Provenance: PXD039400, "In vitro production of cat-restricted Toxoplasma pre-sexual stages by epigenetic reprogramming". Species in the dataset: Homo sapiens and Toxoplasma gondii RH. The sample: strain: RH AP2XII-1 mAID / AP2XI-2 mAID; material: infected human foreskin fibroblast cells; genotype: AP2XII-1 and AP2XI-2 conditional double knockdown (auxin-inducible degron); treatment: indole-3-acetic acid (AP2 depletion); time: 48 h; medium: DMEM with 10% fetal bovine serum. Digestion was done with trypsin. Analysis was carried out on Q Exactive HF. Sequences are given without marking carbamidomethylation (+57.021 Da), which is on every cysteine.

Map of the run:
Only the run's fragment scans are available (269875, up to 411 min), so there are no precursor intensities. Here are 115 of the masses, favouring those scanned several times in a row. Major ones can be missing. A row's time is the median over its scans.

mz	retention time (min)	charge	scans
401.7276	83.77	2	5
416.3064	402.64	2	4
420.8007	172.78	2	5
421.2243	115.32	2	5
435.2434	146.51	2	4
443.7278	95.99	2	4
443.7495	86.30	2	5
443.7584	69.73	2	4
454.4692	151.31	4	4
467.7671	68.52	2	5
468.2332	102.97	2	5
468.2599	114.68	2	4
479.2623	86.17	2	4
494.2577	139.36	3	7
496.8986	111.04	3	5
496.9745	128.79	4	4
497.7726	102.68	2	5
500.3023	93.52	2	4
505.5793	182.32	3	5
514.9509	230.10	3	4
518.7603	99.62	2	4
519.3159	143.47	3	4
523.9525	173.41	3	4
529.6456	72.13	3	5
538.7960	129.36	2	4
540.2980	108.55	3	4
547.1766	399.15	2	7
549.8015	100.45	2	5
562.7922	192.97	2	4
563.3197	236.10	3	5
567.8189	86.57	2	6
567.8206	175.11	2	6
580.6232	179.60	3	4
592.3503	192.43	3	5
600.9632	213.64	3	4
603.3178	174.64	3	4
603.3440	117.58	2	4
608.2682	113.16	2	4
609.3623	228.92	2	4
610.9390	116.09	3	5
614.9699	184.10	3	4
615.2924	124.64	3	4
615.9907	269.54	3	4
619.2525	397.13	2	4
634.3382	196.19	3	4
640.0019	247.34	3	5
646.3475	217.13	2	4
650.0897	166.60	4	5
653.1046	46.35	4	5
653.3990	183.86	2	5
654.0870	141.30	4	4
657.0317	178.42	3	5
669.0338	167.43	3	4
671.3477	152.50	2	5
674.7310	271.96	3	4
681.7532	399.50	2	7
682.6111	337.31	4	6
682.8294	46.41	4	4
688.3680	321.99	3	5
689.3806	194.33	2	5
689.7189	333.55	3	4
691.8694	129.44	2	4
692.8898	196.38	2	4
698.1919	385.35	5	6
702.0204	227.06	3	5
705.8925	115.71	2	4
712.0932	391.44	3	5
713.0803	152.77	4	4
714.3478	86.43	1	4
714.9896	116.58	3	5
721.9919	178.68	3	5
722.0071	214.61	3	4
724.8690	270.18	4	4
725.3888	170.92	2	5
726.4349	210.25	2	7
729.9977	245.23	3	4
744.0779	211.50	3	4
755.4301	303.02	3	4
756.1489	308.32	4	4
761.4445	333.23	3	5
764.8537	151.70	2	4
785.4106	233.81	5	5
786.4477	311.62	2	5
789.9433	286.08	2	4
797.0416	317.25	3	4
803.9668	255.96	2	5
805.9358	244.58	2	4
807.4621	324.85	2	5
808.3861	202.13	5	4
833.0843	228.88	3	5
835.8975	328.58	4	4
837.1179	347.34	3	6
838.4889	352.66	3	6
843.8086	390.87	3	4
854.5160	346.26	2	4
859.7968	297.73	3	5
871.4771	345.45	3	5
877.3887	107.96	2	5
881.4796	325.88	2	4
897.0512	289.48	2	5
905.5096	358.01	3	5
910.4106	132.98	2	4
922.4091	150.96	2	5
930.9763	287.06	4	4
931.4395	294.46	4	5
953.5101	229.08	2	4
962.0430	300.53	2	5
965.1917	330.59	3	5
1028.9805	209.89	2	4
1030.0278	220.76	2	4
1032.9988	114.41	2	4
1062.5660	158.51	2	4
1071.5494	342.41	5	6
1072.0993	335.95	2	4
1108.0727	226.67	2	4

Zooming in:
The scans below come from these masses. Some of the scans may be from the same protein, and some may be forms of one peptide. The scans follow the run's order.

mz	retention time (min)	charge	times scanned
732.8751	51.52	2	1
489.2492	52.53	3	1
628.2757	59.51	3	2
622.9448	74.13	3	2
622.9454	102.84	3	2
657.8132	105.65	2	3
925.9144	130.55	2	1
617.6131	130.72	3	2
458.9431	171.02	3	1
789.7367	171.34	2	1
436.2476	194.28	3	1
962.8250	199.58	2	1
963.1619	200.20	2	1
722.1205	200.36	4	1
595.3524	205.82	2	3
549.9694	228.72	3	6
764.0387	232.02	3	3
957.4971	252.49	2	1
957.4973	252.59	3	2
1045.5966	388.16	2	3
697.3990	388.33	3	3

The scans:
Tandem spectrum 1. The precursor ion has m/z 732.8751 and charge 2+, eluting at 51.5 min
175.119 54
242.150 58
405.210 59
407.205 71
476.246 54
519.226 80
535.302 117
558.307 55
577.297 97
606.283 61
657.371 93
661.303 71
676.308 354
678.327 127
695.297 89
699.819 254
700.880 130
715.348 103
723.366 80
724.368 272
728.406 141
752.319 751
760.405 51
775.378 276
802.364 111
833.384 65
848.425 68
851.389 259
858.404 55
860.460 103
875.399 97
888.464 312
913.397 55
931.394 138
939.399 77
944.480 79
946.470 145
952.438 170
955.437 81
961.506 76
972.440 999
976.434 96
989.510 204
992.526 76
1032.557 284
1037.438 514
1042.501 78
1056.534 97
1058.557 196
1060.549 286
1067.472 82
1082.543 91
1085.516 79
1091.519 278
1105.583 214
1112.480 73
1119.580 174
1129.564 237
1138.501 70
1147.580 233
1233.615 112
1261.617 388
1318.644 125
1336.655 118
Marked peaks: y4 at 405.21, y5 at 476.25, y6 at 577.30, y10 at 961.51, y11 at 1058.56, b3 at 407.21, b6 at 676.31, b7 at 775.38, b8 at 888.46, b9 at 989.51, b10 at 1060.55, b11 at 1147.58, b12 at 1261.62, b13 at 1318.64, y10-NH3 at 944.48, b11-H2O at 1129.56, a10 at 1032.56, a11 at 1119.58, prec-NH3^2+ at 724.37
Suggested sequence: SYRPGDVITASNGK [confident]
Source protein: Leucyl aminopeptidase LAP (TGVEG_290670, A0A125YKM7, Toxoplasma gondii)
Probable second peptide in the scan: VGGEKDTDEEADTVGCCSLR, charge 3, m/z 733.32; its peaks: y1 at 175.12, y5 at 695.30, y6 at 752.32, b8 at 802.36, y7 at 851.39, y8 at 952.44, y9 at 1067.47, y10 at 1138.50

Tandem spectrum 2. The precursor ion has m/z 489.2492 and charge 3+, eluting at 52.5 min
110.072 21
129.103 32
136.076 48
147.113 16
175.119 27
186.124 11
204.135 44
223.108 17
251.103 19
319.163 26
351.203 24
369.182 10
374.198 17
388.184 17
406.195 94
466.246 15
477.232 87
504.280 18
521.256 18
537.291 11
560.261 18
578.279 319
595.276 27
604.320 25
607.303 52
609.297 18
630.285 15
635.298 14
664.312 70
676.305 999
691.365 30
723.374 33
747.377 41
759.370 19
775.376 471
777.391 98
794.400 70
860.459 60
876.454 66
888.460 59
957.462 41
Compared with scan 1, this peptide measures about 0.99 Da heavier. The peaks in common include scan 1's b6, b7 and b8. Moved by the same mass: that scan's y4 to 406.20, y5 to 477.23, y6 to 578.28.
Marked peaks: y1 at 147.11, y2 at 204.14, y3 at 319.16, y4 at 406.20, y5 at 477.23, y6 at 578.28, y7 at 691.37, b2 at 251.10, b6 at 676.31, b7 at 775.38, b8 at 888.46, y1-H2O at 129.10, y2-H2O at 186.12, y4-H2O at 388.18, a2 at 223.11, a7 at 747.38, imm. Y at 136.08
Suggested sequence: SYRPGDVITASN(+0.98)GK [confident]
Source protein: Leucyl aminopeptidase LAP (TGVEG_290670, A0A125YKM7, Toxoplasma gondii)

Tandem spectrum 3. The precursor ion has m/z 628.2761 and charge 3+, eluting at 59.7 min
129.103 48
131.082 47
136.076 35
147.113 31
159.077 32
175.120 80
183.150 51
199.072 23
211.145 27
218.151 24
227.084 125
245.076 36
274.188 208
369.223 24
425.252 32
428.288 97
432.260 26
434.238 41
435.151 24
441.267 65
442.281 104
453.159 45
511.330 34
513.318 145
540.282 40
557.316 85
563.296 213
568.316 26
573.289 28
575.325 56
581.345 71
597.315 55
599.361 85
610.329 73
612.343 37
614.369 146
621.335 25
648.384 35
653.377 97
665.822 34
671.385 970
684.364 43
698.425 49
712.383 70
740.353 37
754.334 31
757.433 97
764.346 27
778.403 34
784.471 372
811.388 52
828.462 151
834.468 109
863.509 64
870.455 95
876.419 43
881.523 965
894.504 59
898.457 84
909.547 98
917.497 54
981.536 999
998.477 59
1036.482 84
Marked peaks: y1 at 147.11, y2 at 218.15, y4 at 428.29, y5 at 575.33, y6 at 712.38, y7 at 898.46, b2 at 159.08, y1-H2O at 129.10, y6-CH4SO at 648.38, y7-CH4SO at 834.47, a2 at 131.08, imm. Y at 136.08
Suggested sequence: SAENSGEYM(+15.99)WHM(+15.99)PLAK [probable]
Source protein: Leucyl aminopeptidase LAP (TGVEG_290670, A0A125YKM7, Toxoplasma gondii)
Probable second peptide in the scan: EDEPLGTAGPIR, charge 2, m/z 627.82; its peaks: y1 at 175.12, b2 at 245.08, y4 at 442.28, y5 at 513.32, y7 at 671.39, y8 at 784.47, y9 at 881.52

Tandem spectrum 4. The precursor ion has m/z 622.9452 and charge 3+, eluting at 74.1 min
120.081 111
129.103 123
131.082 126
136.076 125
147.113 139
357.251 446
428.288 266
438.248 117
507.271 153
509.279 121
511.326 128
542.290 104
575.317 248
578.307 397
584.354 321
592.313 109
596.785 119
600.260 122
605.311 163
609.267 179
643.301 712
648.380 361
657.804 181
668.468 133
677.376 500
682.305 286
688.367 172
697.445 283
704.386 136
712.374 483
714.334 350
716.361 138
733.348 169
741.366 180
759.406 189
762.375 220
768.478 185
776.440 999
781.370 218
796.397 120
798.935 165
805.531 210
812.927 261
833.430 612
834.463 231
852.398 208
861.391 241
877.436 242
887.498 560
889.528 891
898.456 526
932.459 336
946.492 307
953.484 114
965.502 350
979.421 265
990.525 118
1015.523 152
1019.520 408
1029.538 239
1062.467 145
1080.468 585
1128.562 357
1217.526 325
Compared with scan 3, the neutral mass is about 15.99 Da lighter. Shared peaks include scan 3's y1, y4, y5, y6 and y7.
Marked peaks: y1 at 147.11, y4 at 428.29, y5 at 575.32, y6 at 712.37, y7 at 898.46, y9^2+ at 596.79, y12^2+ at 733.35, y1-H2O at 129.10, y5-CH4SO at 511.33, y6-CH4SO at 648.38, y7-CH4SO at 834.46, y8-CH4SO at 965.50, y9-CH4SO at 1128.56, a2 at 131.08, imm. Y at 136.08
Suggested sequence: SAENSGEYMWHM(+15.99)PLAK [probable]
Source protein: Leucyl aminopeptidase LAP (TGVEG_290670, A0A125YKM7, Toxoplasma gondii)

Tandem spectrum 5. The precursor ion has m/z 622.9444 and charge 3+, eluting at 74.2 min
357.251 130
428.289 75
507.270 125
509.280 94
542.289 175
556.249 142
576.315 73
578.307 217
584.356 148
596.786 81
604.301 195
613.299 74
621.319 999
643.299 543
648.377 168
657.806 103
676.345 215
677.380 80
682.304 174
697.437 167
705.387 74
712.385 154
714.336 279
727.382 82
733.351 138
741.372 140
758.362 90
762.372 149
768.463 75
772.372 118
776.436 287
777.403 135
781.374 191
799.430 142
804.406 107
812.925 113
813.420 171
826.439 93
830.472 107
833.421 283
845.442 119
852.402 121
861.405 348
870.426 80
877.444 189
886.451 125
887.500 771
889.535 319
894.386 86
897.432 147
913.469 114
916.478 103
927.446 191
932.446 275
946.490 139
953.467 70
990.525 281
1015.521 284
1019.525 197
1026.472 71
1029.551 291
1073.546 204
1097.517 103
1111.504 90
Same precursor as scan 4 and at about the same time. Shared peaks include scan 4's y4, y6 and y9^2+.
Marked peaks: y4 at 428.29, y6 at 712.39, y9^2+ at 596.79
Suggested sequence: SAENSGEYMWHM(+15.99)PLAK [possible]
Source protein: Leucyl aminopeptidase LAP (TGVEG_290670, A0A125YKM7, Toxoplasma gondii), if the peptide is right

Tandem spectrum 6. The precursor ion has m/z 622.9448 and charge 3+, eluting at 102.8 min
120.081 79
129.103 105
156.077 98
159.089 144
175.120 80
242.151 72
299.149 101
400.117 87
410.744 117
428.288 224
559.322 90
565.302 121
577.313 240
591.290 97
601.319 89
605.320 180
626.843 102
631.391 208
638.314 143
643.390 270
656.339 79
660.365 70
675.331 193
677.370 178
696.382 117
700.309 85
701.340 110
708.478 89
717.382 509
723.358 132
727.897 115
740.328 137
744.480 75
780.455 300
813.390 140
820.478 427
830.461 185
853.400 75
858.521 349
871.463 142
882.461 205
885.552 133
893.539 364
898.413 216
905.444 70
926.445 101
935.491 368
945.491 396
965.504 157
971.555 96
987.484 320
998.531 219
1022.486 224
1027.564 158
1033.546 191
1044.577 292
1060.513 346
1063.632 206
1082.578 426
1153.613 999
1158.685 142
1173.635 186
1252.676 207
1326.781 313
Compared with scan 3, this peptide measures about 15.99 Da lighter. The peaks in common include scan 3's y4. Shifted by that mass: that scan's y5 to 559.32, y6 to 696.38, y7 to 882.46.
Marked peaks: y4 at 428.29, y5 at 559.32, y6 at 696.38, y7 at 882.46, y1-H2O at 129.10, y8-CH4SO at 965.50
Suggested sequence: SAENSGEYM(+15.99)WHMPLAK [probable]
Source protein: Leucyl aminopeptidase LAP (TGVEG_290670, A0A125YKM7, Toxoplasma gondii)

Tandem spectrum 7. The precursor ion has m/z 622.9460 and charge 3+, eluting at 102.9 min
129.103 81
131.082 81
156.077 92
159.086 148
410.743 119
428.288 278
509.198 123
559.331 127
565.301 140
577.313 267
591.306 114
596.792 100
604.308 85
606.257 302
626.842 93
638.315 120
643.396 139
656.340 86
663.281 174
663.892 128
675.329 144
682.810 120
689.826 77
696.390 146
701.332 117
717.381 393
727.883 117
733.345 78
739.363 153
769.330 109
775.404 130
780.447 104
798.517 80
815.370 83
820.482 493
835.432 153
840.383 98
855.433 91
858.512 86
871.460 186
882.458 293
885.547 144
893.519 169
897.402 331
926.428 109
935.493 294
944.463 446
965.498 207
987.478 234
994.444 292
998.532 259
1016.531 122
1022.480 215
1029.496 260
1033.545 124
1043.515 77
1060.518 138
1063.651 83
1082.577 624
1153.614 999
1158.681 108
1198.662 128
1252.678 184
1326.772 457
Same precursor as scan 4, but 29 min later. A modification may sit on another residue here, which would move the fragments between the two sites. Shared peaks include that scan's y4, y9^2+ and y12^2+.
Marked peaks: y4 at 428.29, y5 at 559.33, y6 at 696.39, y7 at 882.46, y8 at 1029.50, y9^2+ at 596.79, y11^2+ at 689.83, y12^2+ at 733.35, y1-H2O at 129.10, a2 at 131.08
Suggested sequence: SAENSGEYM(+15.99)WHMPLAK [probable]
Source protein: Leucyl aminopeptidase LAP (TGVEG_290670, A0A125YKM7, Toxoplasma gondii)

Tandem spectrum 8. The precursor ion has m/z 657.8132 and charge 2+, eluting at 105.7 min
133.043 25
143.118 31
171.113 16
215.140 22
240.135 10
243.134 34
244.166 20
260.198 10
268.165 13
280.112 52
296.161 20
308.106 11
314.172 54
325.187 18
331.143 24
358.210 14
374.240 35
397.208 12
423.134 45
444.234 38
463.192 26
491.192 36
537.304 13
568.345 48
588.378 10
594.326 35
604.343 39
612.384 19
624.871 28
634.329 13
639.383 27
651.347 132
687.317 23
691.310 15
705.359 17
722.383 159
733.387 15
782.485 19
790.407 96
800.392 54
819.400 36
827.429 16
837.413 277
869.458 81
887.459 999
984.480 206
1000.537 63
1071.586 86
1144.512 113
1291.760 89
Marked peaks: y2 at 260.20, y3 at 374.24, y4 at 537.30, y5 at 594.33, y6 at 651.35, y7 at 722.38, y8 at 837.41, y9 at 984.48, y10 at 1144.51, b2 at 171.11, b3 at 331.14, y7-NH3 at 705.36, y8-H2O at 819.40, a2 at 143.12, CFD internal at 423.13, imm. C(cam) at 133.04
Suggested sequence: GICFDAGGYNLK [confident]
Source protein: Leucyl aminopeptidase LAP (TGVEG_290670, A0A125YKM7, Toxoplasma gondii)

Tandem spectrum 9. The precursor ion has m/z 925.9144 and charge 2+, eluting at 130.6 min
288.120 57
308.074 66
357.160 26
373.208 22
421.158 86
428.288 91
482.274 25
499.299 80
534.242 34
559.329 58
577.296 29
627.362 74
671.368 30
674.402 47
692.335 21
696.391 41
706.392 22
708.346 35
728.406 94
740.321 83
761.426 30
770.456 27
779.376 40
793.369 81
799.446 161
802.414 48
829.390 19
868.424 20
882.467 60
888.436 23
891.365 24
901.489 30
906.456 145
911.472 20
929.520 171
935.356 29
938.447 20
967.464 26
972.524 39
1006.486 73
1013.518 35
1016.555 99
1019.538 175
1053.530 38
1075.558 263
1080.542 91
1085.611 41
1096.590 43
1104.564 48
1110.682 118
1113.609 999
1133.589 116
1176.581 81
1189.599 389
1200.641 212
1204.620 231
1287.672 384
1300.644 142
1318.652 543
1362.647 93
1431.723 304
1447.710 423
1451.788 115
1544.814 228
Relative to scan 6, this peptide measures about 16.00 Da lighter. Recurring here: scan 6's y4, y5, y6 and y7.
Marked peaks: y4 at 428.29, y5 at 559.33, y6 at 696.39, y7 at 882.47, y8 at 1013.52, y9 at 1176.58, y11 at 1362.65, b3 at 288.12
Suggested sequence: SAENSGEYMWHMPLAK [probable]
Source protein: Leucyl aminopeptidase LAP (TGVEG_290670, A0A125YKM7, Toxoplasma gondii)
Probable second peptide in the scan: VASEM(+15.99)IANLLTDSNSAAK, charge 2, m/z 925.96; its peaks: y6 at 577.30, y8 at 793.37, y9 at 906.46, y10 at 1019.54, y11 at 1133.59, y12 at 1204.62

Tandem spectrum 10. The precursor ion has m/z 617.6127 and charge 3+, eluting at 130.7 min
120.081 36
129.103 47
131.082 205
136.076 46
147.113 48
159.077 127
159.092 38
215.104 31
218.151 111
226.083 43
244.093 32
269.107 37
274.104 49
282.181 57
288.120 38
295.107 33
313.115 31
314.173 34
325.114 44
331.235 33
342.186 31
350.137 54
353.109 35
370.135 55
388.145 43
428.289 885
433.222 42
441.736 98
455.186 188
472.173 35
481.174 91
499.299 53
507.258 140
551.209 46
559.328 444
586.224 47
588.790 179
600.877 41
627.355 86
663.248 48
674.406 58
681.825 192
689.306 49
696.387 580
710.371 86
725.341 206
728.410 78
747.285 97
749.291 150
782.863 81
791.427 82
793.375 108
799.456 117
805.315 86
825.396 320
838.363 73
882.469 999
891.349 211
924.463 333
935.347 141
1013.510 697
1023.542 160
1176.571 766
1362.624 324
Same neutral mass as scan 9, at another charge and at about the same time. Shared peaks include scan 9's b3, y4, y5, y6, y7, y8 and y9.
Marked peaks: y1 at 147.11, y2 at 218.15, y3 at 331.24, y4 at 428.29, y5 at 559.33, y6 at 696.39, y7 at 882.47, y7^2+ at 441.74, y8 at 1013.51, y8^2+ at 507.26, y9 at 1176.57, y9^2+ at 588.79, y11^2+ at 681.83, y12^2+ at 725.34, b2 at 159.08, b3 at 288.12, y1-H2O at 129.10, y7-NH3^2+ at 433.22, y14-NH3^2+ at 838.36, b5-NH3 at 472.17, a2 at 131.08, EN-H2O internal at 226.08, EN internal at 244.09, HM internal at 269.11, SGE internal at 274.10, PLA internal at 282.18, MPL internal at 342.19, GEY internal at 350.14, ENSG internal at 388.15, MWH internal at 455.19, GEYM internal at 481.17, MWHM internal at 586.22, imm. Y at 136.08, imm. W at 159.09
Suggested sequence: SAENSGEYMWHMPLAK [confident]
Source protein: Leucyl aminopeptidase LAP (TGVEG_290670, A0A125YKM7, Toxoplasma gondii)

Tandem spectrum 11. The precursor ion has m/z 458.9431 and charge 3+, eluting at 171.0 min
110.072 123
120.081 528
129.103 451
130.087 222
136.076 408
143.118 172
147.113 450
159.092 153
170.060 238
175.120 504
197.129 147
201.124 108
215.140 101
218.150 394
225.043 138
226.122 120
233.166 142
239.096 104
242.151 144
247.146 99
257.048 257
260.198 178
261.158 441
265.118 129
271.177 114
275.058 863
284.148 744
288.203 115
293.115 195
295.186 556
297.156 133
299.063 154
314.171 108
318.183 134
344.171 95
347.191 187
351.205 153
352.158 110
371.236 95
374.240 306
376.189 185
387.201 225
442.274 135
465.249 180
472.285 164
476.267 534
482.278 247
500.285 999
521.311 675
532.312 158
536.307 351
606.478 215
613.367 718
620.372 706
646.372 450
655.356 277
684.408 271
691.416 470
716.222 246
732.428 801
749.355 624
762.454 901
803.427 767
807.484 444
Marked peaks: y1 at 147.11, y2 at 261.16, y3 at 374.24, y4 at 521.31, y5 at 620.37, y6 at 691.42, y7 at 762.45, b5 at 387.20, b6 at 500.29, b7 at 613.37, b8 at 684.41, y1-H2O at 129.10, y1-NH3 at 130.09, b3-NH3 at 226.12, b6-H2O at 482.28, AAV internal at 242.15, AVF internal at 318.18, imm. F at 120.08
Suggested sequence: GKGGSIIAAVFLNK [confident]
Source protein: Leucyl aminopeptidase LAP (TGVEG_290670, A0A125YKM7, Toxoplasma gondii)

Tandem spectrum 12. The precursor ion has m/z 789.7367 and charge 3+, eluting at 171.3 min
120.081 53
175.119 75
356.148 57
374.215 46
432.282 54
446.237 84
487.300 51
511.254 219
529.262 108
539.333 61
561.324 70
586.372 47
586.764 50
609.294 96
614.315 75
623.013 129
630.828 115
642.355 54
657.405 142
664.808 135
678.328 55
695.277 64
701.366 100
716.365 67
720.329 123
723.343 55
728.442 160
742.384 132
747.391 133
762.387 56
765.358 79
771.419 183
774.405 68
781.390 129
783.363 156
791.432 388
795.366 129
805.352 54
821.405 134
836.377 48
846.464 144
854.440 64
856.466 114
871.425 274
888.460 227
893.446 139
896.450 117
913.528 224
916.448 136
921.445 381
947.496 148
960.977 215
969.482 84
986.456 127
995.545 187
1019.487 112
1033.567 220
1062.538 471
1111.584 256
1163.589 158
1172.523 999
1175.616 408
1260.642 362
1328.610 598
Marked peaks: y1 at 175.12, y4 at 374.22, y5 at 487.30, y6 at 586.37, y7 at 657.41, y8 at 728.44, y11 at 913.53, y13-CH4SO at 1111.58, b6-NH3 at 511.25, imm. F at 120.08
Suggested sequence: TGGAQIELM(+15.99)KFDM(+15.99)GGAAAVLGAAR [probable]
Source protein: Leucyl aminopeptidase LAP (TGVEG_290670, A0A125YKM7, Toxoplasma gondii)

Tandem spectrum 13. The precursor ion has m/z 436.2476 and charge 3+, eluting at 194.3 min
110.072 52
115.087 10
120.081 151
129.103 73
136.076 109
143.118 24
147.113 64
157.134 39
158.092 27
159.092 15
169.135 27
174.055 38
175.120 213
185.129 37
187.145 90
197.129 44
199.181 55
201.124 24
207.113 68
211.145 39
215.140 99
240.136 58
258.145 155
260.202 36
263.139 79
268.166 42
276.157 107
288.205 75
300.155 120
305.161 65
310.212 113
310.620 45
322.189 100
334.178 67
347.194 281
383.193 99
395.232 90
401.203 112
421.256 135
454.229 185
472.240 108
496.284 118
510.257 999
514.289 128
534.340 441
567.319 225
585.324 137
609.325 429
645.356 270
Marked peaks: y1 at 147.11, y2 at 276.16, y3 at 347.19, y4 at 510.26, y5 at 609.33, b2 at 215.14, b5 at 514.29, b6 at 585.32, y1-H2O at 129.10, y2-H2O at 258.15, b2-H2O at 197.13, b3-H2O at 310.21, b6-H2O at 567.32, a2 at 187.15, LA-CO internal at 157.13, LA internal at 185.13, VY internal at 263.14, LAD internal at 300.16, VYA internal at 334.18, TLAD internal at 401.20, imm. Y at 136.08
Suggested sequence: LTLADALVYAEK [confident]
Source protein: Leucyl aminopeptidase LAP (TGVEG_290670, A0A125YKM7, Toxoplasma gondii)

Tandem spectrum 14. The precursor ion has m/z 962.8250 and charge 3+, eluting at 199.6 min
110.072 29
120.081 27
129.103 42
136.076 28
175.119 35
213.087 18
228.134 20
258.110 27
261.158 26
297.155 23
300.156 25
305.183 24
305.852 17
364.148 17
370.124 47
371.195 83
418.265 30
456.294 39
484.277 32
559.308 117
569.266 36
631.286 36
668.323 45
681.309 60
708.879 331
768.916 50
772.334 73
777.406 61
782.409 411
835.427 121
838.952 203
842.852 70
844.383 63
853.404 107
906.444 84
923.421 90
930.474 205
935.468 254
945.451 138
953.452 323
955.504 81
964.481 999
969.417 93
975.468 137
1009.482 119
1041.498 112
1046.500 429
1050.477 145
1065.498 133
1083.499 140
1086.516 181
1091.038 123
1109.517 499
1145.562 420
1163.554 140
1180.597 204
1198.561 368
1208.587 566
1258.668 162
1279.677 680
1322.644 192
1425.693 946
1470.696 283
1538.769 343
Marked peaks: y3 at 305.18, y4 at 418.27, y12 at 1322.64, b4 at 371.20, b5 at 484.28, b12 at 1279.68, b13^2+ at 708.88, b14^2+ at 782.41, b15^2+ at 838.95, y1-H2O at 129.10, y10-CH4SO at 1046.50, y11-CH4SO at 1145.56, b9-NH3 at 935.47, LGE internal at 300.16, PENVEV internal at 668.32, imm. H at 110.07, imm. F at 120.08
Suggested sequence: ALGELKPENVEVHFLVAACENM(+15.99)ISAK via the M+1 peak [possible]; else ALGELKPENVEVHFLVAACEN(+0.98)M(+15.99)ISAK [unlikely]
A deamidated peptide is hard to tell from a heavier isotope of the unmodified one.
Source protein: Leucyl aminopeptidase LAP (TGVEG_290670, A0A125YKM7, Toxoplasma gondii), if the peptide is right

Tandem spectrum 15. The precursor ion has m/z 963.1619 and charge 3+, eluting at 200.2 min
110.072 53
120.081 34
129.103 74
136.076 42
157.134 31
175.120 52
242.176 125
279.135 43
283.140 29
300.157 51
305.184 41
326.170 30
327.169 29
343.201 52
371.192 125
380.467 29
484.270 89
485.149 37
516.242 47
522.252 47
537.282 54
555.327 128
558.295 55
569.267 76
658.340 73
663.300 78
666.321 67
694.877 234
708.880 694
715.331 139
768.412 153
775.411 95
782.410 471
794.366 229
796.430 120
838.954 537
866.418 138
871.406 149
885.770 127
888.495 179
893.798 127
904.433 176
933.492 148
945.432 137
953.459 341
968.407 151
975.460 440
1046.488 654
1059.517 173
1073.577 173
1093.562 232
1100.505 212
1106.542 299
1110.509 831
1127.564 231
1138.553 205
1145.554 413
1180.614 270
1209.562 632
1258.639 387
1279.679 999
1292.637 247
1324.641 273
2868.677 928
Marked peaks: y3 at 305.18, y8 at 968.41, y10 at 1110.51, y11 at 1209.56, b4 at 371.19, b5 at 484.27, b11 at 1180.61, b12 at 1279.68, b13^2+ at 708.88, b14^2+ at 782.41, b15^2+ at 838.95, b16^2+ at 888.50, y1-H2O at 129.10, y9-CH4SO at 975.46, y10-CH4SO at 1046.49, y11-CH4SO at 1145.55, y12-CH4SO at 1258.64, a2 at 157.13, LGE internal at 300.16, imm. H at 110.07, imm. F at 120.08
Suggested sequence: ALGELKPENVEVHFLVAACENM(+15.99)ISAK via the M+2 peak [probable]
Source protein: Leucyl aminopeptidase LAP (TGVEG_290670, A0A125YKM7, Toxoplasma gondii)

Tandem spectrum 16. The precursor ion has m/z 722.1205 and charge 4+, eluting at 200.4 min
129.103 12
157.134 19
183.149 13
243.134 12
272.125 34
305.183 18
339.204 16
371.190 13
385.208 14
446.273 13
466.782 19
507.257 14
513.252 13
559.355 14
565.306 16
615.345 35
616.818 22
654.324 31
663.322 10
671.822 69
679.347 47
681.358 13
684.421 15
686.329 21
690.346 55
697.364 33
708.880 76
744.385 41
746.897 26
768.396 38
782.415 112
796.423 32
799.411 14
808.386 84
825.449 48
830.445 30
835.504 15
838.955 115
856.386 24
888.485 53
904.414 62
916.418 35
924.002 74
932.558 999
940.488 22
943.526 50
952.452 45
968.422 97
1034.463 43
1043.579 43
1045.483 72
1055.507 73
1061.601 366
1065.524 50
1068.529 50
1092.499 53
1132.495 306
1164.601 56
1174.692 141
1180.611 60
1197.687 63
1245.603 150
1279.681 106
Marked peaks: y3 at 305.18, y5 at 565.31, y6 at 679.35, y7 at 808.39, y8 at 968.42, b4 at 371.19, b11 at 1180.61, b12 at 1279.68, b13^2+ at 708.88, b14^2+ at 782.42, b15^2+ at 838.96, b16^2+ at 888.49, b17^2+ at 924.00, y1-H2O at 129.10, y6-CH4SO at 615.35, y7-CH4SO at 744.39, y10-H2O at 1092.50, b15-NH3^2+ at 830.45, a2 at 157.13
Suggested sequence: ALGELKPENVEVHFLVAACENM(+15.99)ISAK [confident]
Source protein: Leucyl aminopeptidase LAP (TGVEG_290670, A0A125YKM7, Toxoplasma gondii)

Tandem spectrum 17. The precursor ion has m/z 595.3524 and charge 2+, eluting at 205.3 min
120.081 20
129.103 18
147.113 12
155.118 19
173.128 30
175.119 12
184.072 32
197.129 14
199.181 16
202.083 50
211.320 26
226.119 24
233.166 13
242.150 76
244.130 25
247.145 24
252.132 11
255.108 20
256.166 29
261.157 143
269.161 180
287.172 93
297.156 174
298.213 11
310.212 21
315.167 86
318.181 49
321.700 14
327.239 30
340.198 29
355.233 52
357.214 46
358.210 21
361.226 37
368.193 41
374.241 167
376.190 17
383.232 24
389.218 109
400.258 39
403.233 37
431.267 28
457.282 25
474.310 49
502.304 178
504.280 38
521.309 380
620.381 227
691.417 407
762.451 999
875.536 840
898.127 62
Compared with scan 11, this peptide measures about 185.12 Da lighter. Recurring here: that scan's y1, y2, y3, y4, y5, y6 and y7. Moved by the same mass: scan 11's b5 to 202.08 (b3 here), b6 to 315.17 (b4 here).
Marked peaks: y1 at 147.11, y2 at 261.16, y3 at 374.24, y4 at 521.31, y5 at 620.38, y6 at 691.42, y7 at 762.45, y8 at 875.54, b3 at 202.08, b4 at 315.17, y1-H2O at 129.10, y2-NH3 at 244.13, y3-NH3 at 357.21, y4-NH3 at 504.28, b3-H2O at 184.07, b4-H2O at 297.16, a4 at 287.17, AAV internal at 242.15, VF internal at 247.15, IAA internal at 256.17, IIA internal at 298.21, AVF internal at 318.18, IAAV internal at 355.23, AAVF internal at 389.22, AVFL internal at 431.27, imm. F at 120.08
Suggested sequence: GGSIIAAVFLNK [confident]
Source protein: Leucyl aminopeptidase LAP (TGVEG_290670, A0A125YKM7, Toxoplasma gondii)

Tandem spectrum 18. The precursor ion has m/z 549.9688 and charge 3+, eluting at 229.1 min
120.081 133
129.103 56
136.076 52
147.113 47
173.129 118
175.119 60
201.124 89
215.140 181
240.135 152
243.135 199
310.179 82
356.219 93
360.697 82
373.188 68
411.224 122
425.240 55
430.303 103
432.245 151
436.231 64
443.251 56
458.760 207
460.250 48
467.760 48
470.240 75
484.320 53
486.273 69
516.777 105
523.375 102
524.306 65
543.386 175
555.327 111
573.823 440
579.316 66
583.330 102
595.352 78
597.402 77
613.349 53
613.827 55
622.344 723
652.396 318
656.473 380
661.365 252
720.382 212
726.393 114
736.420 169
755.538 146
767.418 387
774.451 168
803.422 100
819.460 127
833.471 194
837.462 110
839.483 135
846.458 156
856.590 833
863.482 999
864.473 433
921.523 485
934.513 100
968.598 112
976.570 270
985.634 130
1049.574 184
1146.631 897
Marked peaks: y1 at 147.11, y2 at 310.18, y3 at 411.22, y4 at 524.31, y5 at 661.37, y6 at 774.45, y7 at 921.52, y8 at 1049.57, y9 at 1146.63, y9^2+ at 573.82, y10^2+ at 622.34, y1-H2O at 129.10, y8-NH3^2+ at 516.78, y10-H2O^2+ at 613.35, y10-NH3^2+ at 613.83, b3-H2O at 240.14, PQF internal at 373.19, FPPQ internal at 470.24, PQFI internal at 486.27, PPQFIH internal at 720.38, imm. F at 120.08, imm. Y at 136.08
Suggested sequence: GSLFPPQFIHLTYK [confident]
Source protein: Leucyl aminopeptidase LAP (TGVEG_290670, A0A125YKM7, Toxoplasma gondii)

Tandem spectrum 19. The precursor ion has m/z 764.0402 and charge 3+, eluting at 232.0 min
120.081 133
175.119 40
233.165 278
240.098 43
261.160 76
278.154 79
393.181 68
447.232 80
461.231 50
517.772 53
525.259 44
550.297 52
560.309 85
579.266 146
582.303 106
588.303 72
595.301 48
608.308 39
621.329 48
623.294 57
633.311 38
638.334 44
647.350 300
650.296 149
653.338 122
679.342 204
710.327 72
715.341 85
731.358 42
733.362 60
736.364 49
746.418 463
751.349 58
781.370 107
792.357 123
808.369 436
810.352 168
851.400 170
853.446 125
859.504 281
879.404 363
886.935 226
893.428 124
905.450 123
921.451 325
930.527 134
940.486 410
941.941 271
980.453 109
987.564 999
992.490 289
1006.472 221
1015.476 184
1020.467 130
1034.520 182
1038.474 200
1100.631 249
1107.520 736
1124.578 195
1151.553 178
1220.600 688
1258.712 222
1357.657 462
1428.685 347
Marked peaks: y2 at 278.15, y3 at 393.18, y4 at 579.27, y5 at 650.30, y6 at 751.35, y7 at 808.37, y8 at 879.40, y9 at 992.49, y10 at 1107.52, y11 at 1220.60, y12 at 1357.66, y12^2+ at 679.34, y13 at 1428.69, y15^2+ at 851.40, y16^2+ at 886.94, y18^2+ at 1015.48, b2 at 261.16, y17-H2O^2+ at 941.94, y18-H2O^2+ at 1006.47, b13-NH3^2+ at 733.36, a2 at 233.17, imm. F at 120.08
Suggested sequence: FIEQASWAHIDIAGTAWDMK [confident]
Source protein: Leucyl aminopeptidase LAP (TGVEG_290670, A0A125YKM7, Toxoplasma gondii)

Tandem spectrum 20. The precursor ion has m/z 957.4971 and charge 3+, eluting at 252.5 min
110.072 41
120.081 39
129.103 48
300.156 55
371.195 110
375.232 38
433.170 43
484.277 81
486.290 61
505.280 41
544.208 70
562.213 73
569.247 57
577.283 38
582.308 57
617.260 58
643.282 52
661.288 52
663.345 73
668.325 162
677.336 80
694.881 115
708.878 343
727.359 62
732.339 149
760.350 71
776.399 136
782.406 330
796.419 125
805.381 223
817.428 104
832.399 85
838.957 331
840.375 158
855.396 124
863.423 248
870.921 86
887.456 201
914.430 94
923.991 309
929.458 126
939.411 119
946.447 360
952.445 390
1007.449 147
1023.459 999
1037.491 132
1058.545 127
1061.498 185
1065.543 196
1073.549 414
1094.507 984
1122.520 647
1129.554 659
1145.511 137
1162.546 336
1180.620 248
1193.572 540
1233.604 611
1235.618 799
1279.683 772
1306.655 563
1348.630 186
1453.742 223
Marked peaks: y6 at 663.35, y9 at 1023.46, y10 at 1094.51, y11 at 1193.57, y12 at 1306.66, y13 at 1453.74, y13^2+ at 727.36, y20^2+ at 1129.55, b4 at 371.20, b5 at 484.28, b11 at 1180.62, b12 at 1279.68, b13^2+ at 708.88, b14^2+ at 782.41, b15^2+ at 838.96, b17^2+ at 923.99, y1-H2O at 129.10, b11-NH3^2+ at 582.31, LGE internal at 300.16, PENVEV internal at 668.33, imm. H at 110.07, imm. F at 120.08
Suggested sequence: ALGELKPENVEVHFLVAACENMISAK via the M+1 peak [probable]
Source protein: Leucyl aminopeptidase LAP (TGVEG_290670, A0A125YKM7, Toxoplasma gondii)

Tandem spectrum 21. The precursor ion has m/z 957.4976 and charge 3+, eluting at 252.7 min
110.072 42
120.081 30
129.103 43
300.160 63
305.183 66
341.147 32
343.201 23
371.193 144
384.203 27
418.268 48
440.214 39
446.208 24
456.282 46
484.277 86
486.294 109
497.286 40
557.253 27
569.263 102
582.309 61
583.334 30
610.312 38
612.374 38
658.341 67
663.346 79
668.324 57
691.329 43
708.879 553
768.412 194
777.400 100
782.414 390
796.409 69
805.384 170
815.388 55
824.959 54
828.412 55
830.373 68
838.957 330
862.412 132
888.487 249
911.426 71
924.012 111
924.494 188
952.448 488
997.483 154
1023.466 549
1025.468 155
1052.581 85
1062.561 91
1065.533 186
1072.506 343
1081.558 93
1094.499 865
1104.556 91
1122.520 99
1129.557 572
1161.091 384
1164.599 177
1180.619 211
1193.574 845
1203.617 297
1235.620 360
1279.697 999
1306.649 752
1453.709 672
Marked peaks: y3 at 305.18, y4 at 418.27, y6 at 663.35, y9 at 1023.47, y10 at 1094.50, y11 at 1193.57, y12 at 1306.65, y13 at 1453.71, y20^2+ at 1129.56, b4 at 371.19, b5 at 484.28, b6 at 612.37, b11 at 1180.62, b12 at 1279.70, b13^2+ at 708.88, b14^2+ at 782.41, b15^2+ at 838.96, b16^2+ at 888.49, b17^2+ at 924.01, b21^2+ at 1161.09, y1-H2O at 129.10, y19-NH3^2+ at 1072.51, b11-NH3^2+ at 582.31, a4 at 343.20, a5 at 456.28, PEN internal at 341.15, VHF internal at 384.20, PENV internal at 440.21, NMIS internal at 446.21, VHFL internal at 497.29, PENVEV internal at 668.32, imm. H at 110.07, imm. F at 120.08
Suggested sequence: ALGELKPENVEVHFLVAACENMISAK via the M+1 peak [confident]
Source protein: Leucyl aminopeptidase LAP (TGVEG_290670, A0A125YKM7, Toxoplasma gondii)

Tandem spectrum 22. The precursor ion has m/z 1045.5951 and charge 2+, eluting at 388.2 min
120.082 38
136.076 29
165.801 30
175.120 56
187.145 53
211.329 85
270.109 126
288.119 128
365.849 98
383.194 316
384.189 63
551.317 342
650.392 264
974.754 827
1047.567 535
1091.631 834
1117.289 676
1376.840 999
Marked peaks: y5 at 551.32, y6 at 650.39, y11 at 1091.63, y14 at 1376.84, b3 at 288.12, b3-H2O at 270.11, b4-H2O at 383.19, imm. Y at 136.08
Suggested sequence: ADTIVDVATLTGAVIVALGYK [probable]
Source protein: Leucyl aminopeptidase LAP (TGVEG_290670, A0A125YKM7, Toxoplasma gondii)

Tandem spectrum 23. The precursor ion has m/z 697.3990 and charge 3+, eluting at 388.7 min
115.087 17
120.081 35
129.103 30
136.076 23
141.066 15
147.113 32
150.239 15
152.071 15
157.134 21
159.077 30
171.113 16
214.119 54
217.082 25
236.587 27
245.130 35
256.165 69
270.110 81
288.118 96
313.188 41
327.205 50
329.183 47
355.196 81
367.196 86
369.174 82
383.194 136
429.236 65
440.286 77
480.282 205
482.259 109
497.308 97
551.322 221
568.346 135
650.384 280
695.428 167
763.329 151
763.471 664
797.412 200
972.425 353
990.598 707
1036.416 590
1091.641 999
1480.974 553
The same neutral mass as scan 22, in a different charge state. Recurring here: scan 22's b3, y5, y6 and y11.
Marked peaks: y1 at 147.11, y3 at 367.20, y4 at 480.28, y5 at 551.32, y6 at 650.38, y7 at 763.47, y10 at 990.60, y11 at 1091.64, b3 at 288.12, y1-H2O at 129.10, b3-H2O at 270.11, b4-H2O at 383.19, b5-H2O at 482.26, a2 at 159.08, VA internal at 171.11, DT internal at 217.08, TGAV internal at 329.18, DTIV internal at 429.24, imm. Y at 136.08
Suggested sequence: ADTIVDVATLTGAVIVALGYK [probable]
Source protein: Leucyl aminopeptidase LAP (TGVEG_290670, A0A125YKM7, Toxoplasma gondii)

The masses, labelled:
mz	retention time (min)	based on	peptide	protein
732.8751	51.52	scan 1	SYRPGDVITASNGK	Leucyl aminopeptidase LAP (A0A125YKM7)
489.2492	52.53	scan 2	SYRPGDVITASN(+0.98)GK	Leucyl aminopeptidase LAP (A0A125YKM7)
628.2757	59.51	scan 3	SAENSGEYM(+15.99)WHM(+15.99)PLAK	Leucyl aminopeptidase LAP (A0A125YKM7)
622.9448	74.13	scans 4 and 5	SAENSGEYMWHM(+15.99)PLAK	Leucyl aminopeptidase LAP (A0A125YKM7)
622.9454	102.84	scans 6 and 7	SAENSGEYM(+15.99)WHMPLAK	Leucyl aminopeptidase LAP (A0A125YKM7)
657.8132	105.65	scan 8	GICFDAGGYNLK	Leucyl aminopeptidase LAP (A0A125YKM7)
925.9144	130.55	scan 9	SAENSGEYMWHMPLAK	Leucyl aminopeptidase LAP (A0A125YKM7)
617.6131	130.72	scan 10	SAENSGEYMWHMPLAK	Leucyl aminopeptidase LAP (A0A125YKM7)
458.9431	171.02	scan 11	GKGGSIIAAVFLNK	Leucyl aminopeptidase LAP (A0A125YKM7)
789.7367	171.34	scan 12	TGGAQIELM(+15.99)KFDM(+15.99)GGAAAVLGAAR	Leucyl aminopeptidase LAP (A0A125YKM7)
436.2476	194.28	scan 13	LTLADALVYAEK	Leucyl aminopeptidase LAP (A0A125YKM7)
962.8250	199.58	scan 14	ALGELKPENVEVHFLVAACENM(+15.99)ISAK via the M+1 peak (only a guess)	Leucyl aminopeptidase LAP (A0A125YKM7), if the peptide is right
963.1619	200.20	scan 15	ALGELKPENVEVHFLVAACENM(+15.99)ISAK via the M+2 peak	Leucyl aminopeptidase LAP (A0A125YKM7)
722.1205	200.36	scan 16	ALGELKPENVEVHFLVAACENM(+15.99)ISAK	Leucyl aminopeptidase LAP (A0A125YKM7)
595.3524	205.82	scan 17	GGSIIAAVFLNK	Leucyl aminopeptidase LAP (A0A125YKM7)
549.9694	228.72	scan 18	GSLFPPQFIHLTYK	Leucyl aminopeptidase LAP (A0A125YKM7)
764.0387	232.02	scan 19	FIEQASWAHIDIAGTAWDMK	Leucyl aminopeptidase LAP (A0A125YKM7)
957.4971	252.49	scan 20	ALGELKPENVEVHFLVAACENMISAK via the M+1 peak	Leucyl aminopeptidase LAP (A0A125YKM7)
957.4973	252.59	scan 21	ALGELKPENVEVHFLVAACENMISAK via the M+1 peak	Leucyl aminopeptidase LAP (A0A125YKM7)
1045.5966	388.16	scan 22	ADTIVDVATLTGAVIVALGYK	Leucyl aminopeptidase LAP (A0A125YKM7)
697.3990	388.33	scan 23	ADTIVDVATLTGAVIVALGYK	Leucyl aminopeptidase LAP (A0A125YKM7)

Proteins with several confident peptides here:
- Scans 1, 2, 3, 4, 6, 7, 8, 9, 10, 11, 12, 13, 15, 16, 17, 18, 19, 20, 21, 22 and 23: 11 peptides of Leucyl aminopeptidase LAP (TGVEG_290670, A0A125YKM7, Toxoplasma gondii). These scans cover residues 519-532, 546-621, 634-645, 649-669, 687-702 and 722-755 of its 781 residues. Scans 5 and 14 may belong here too.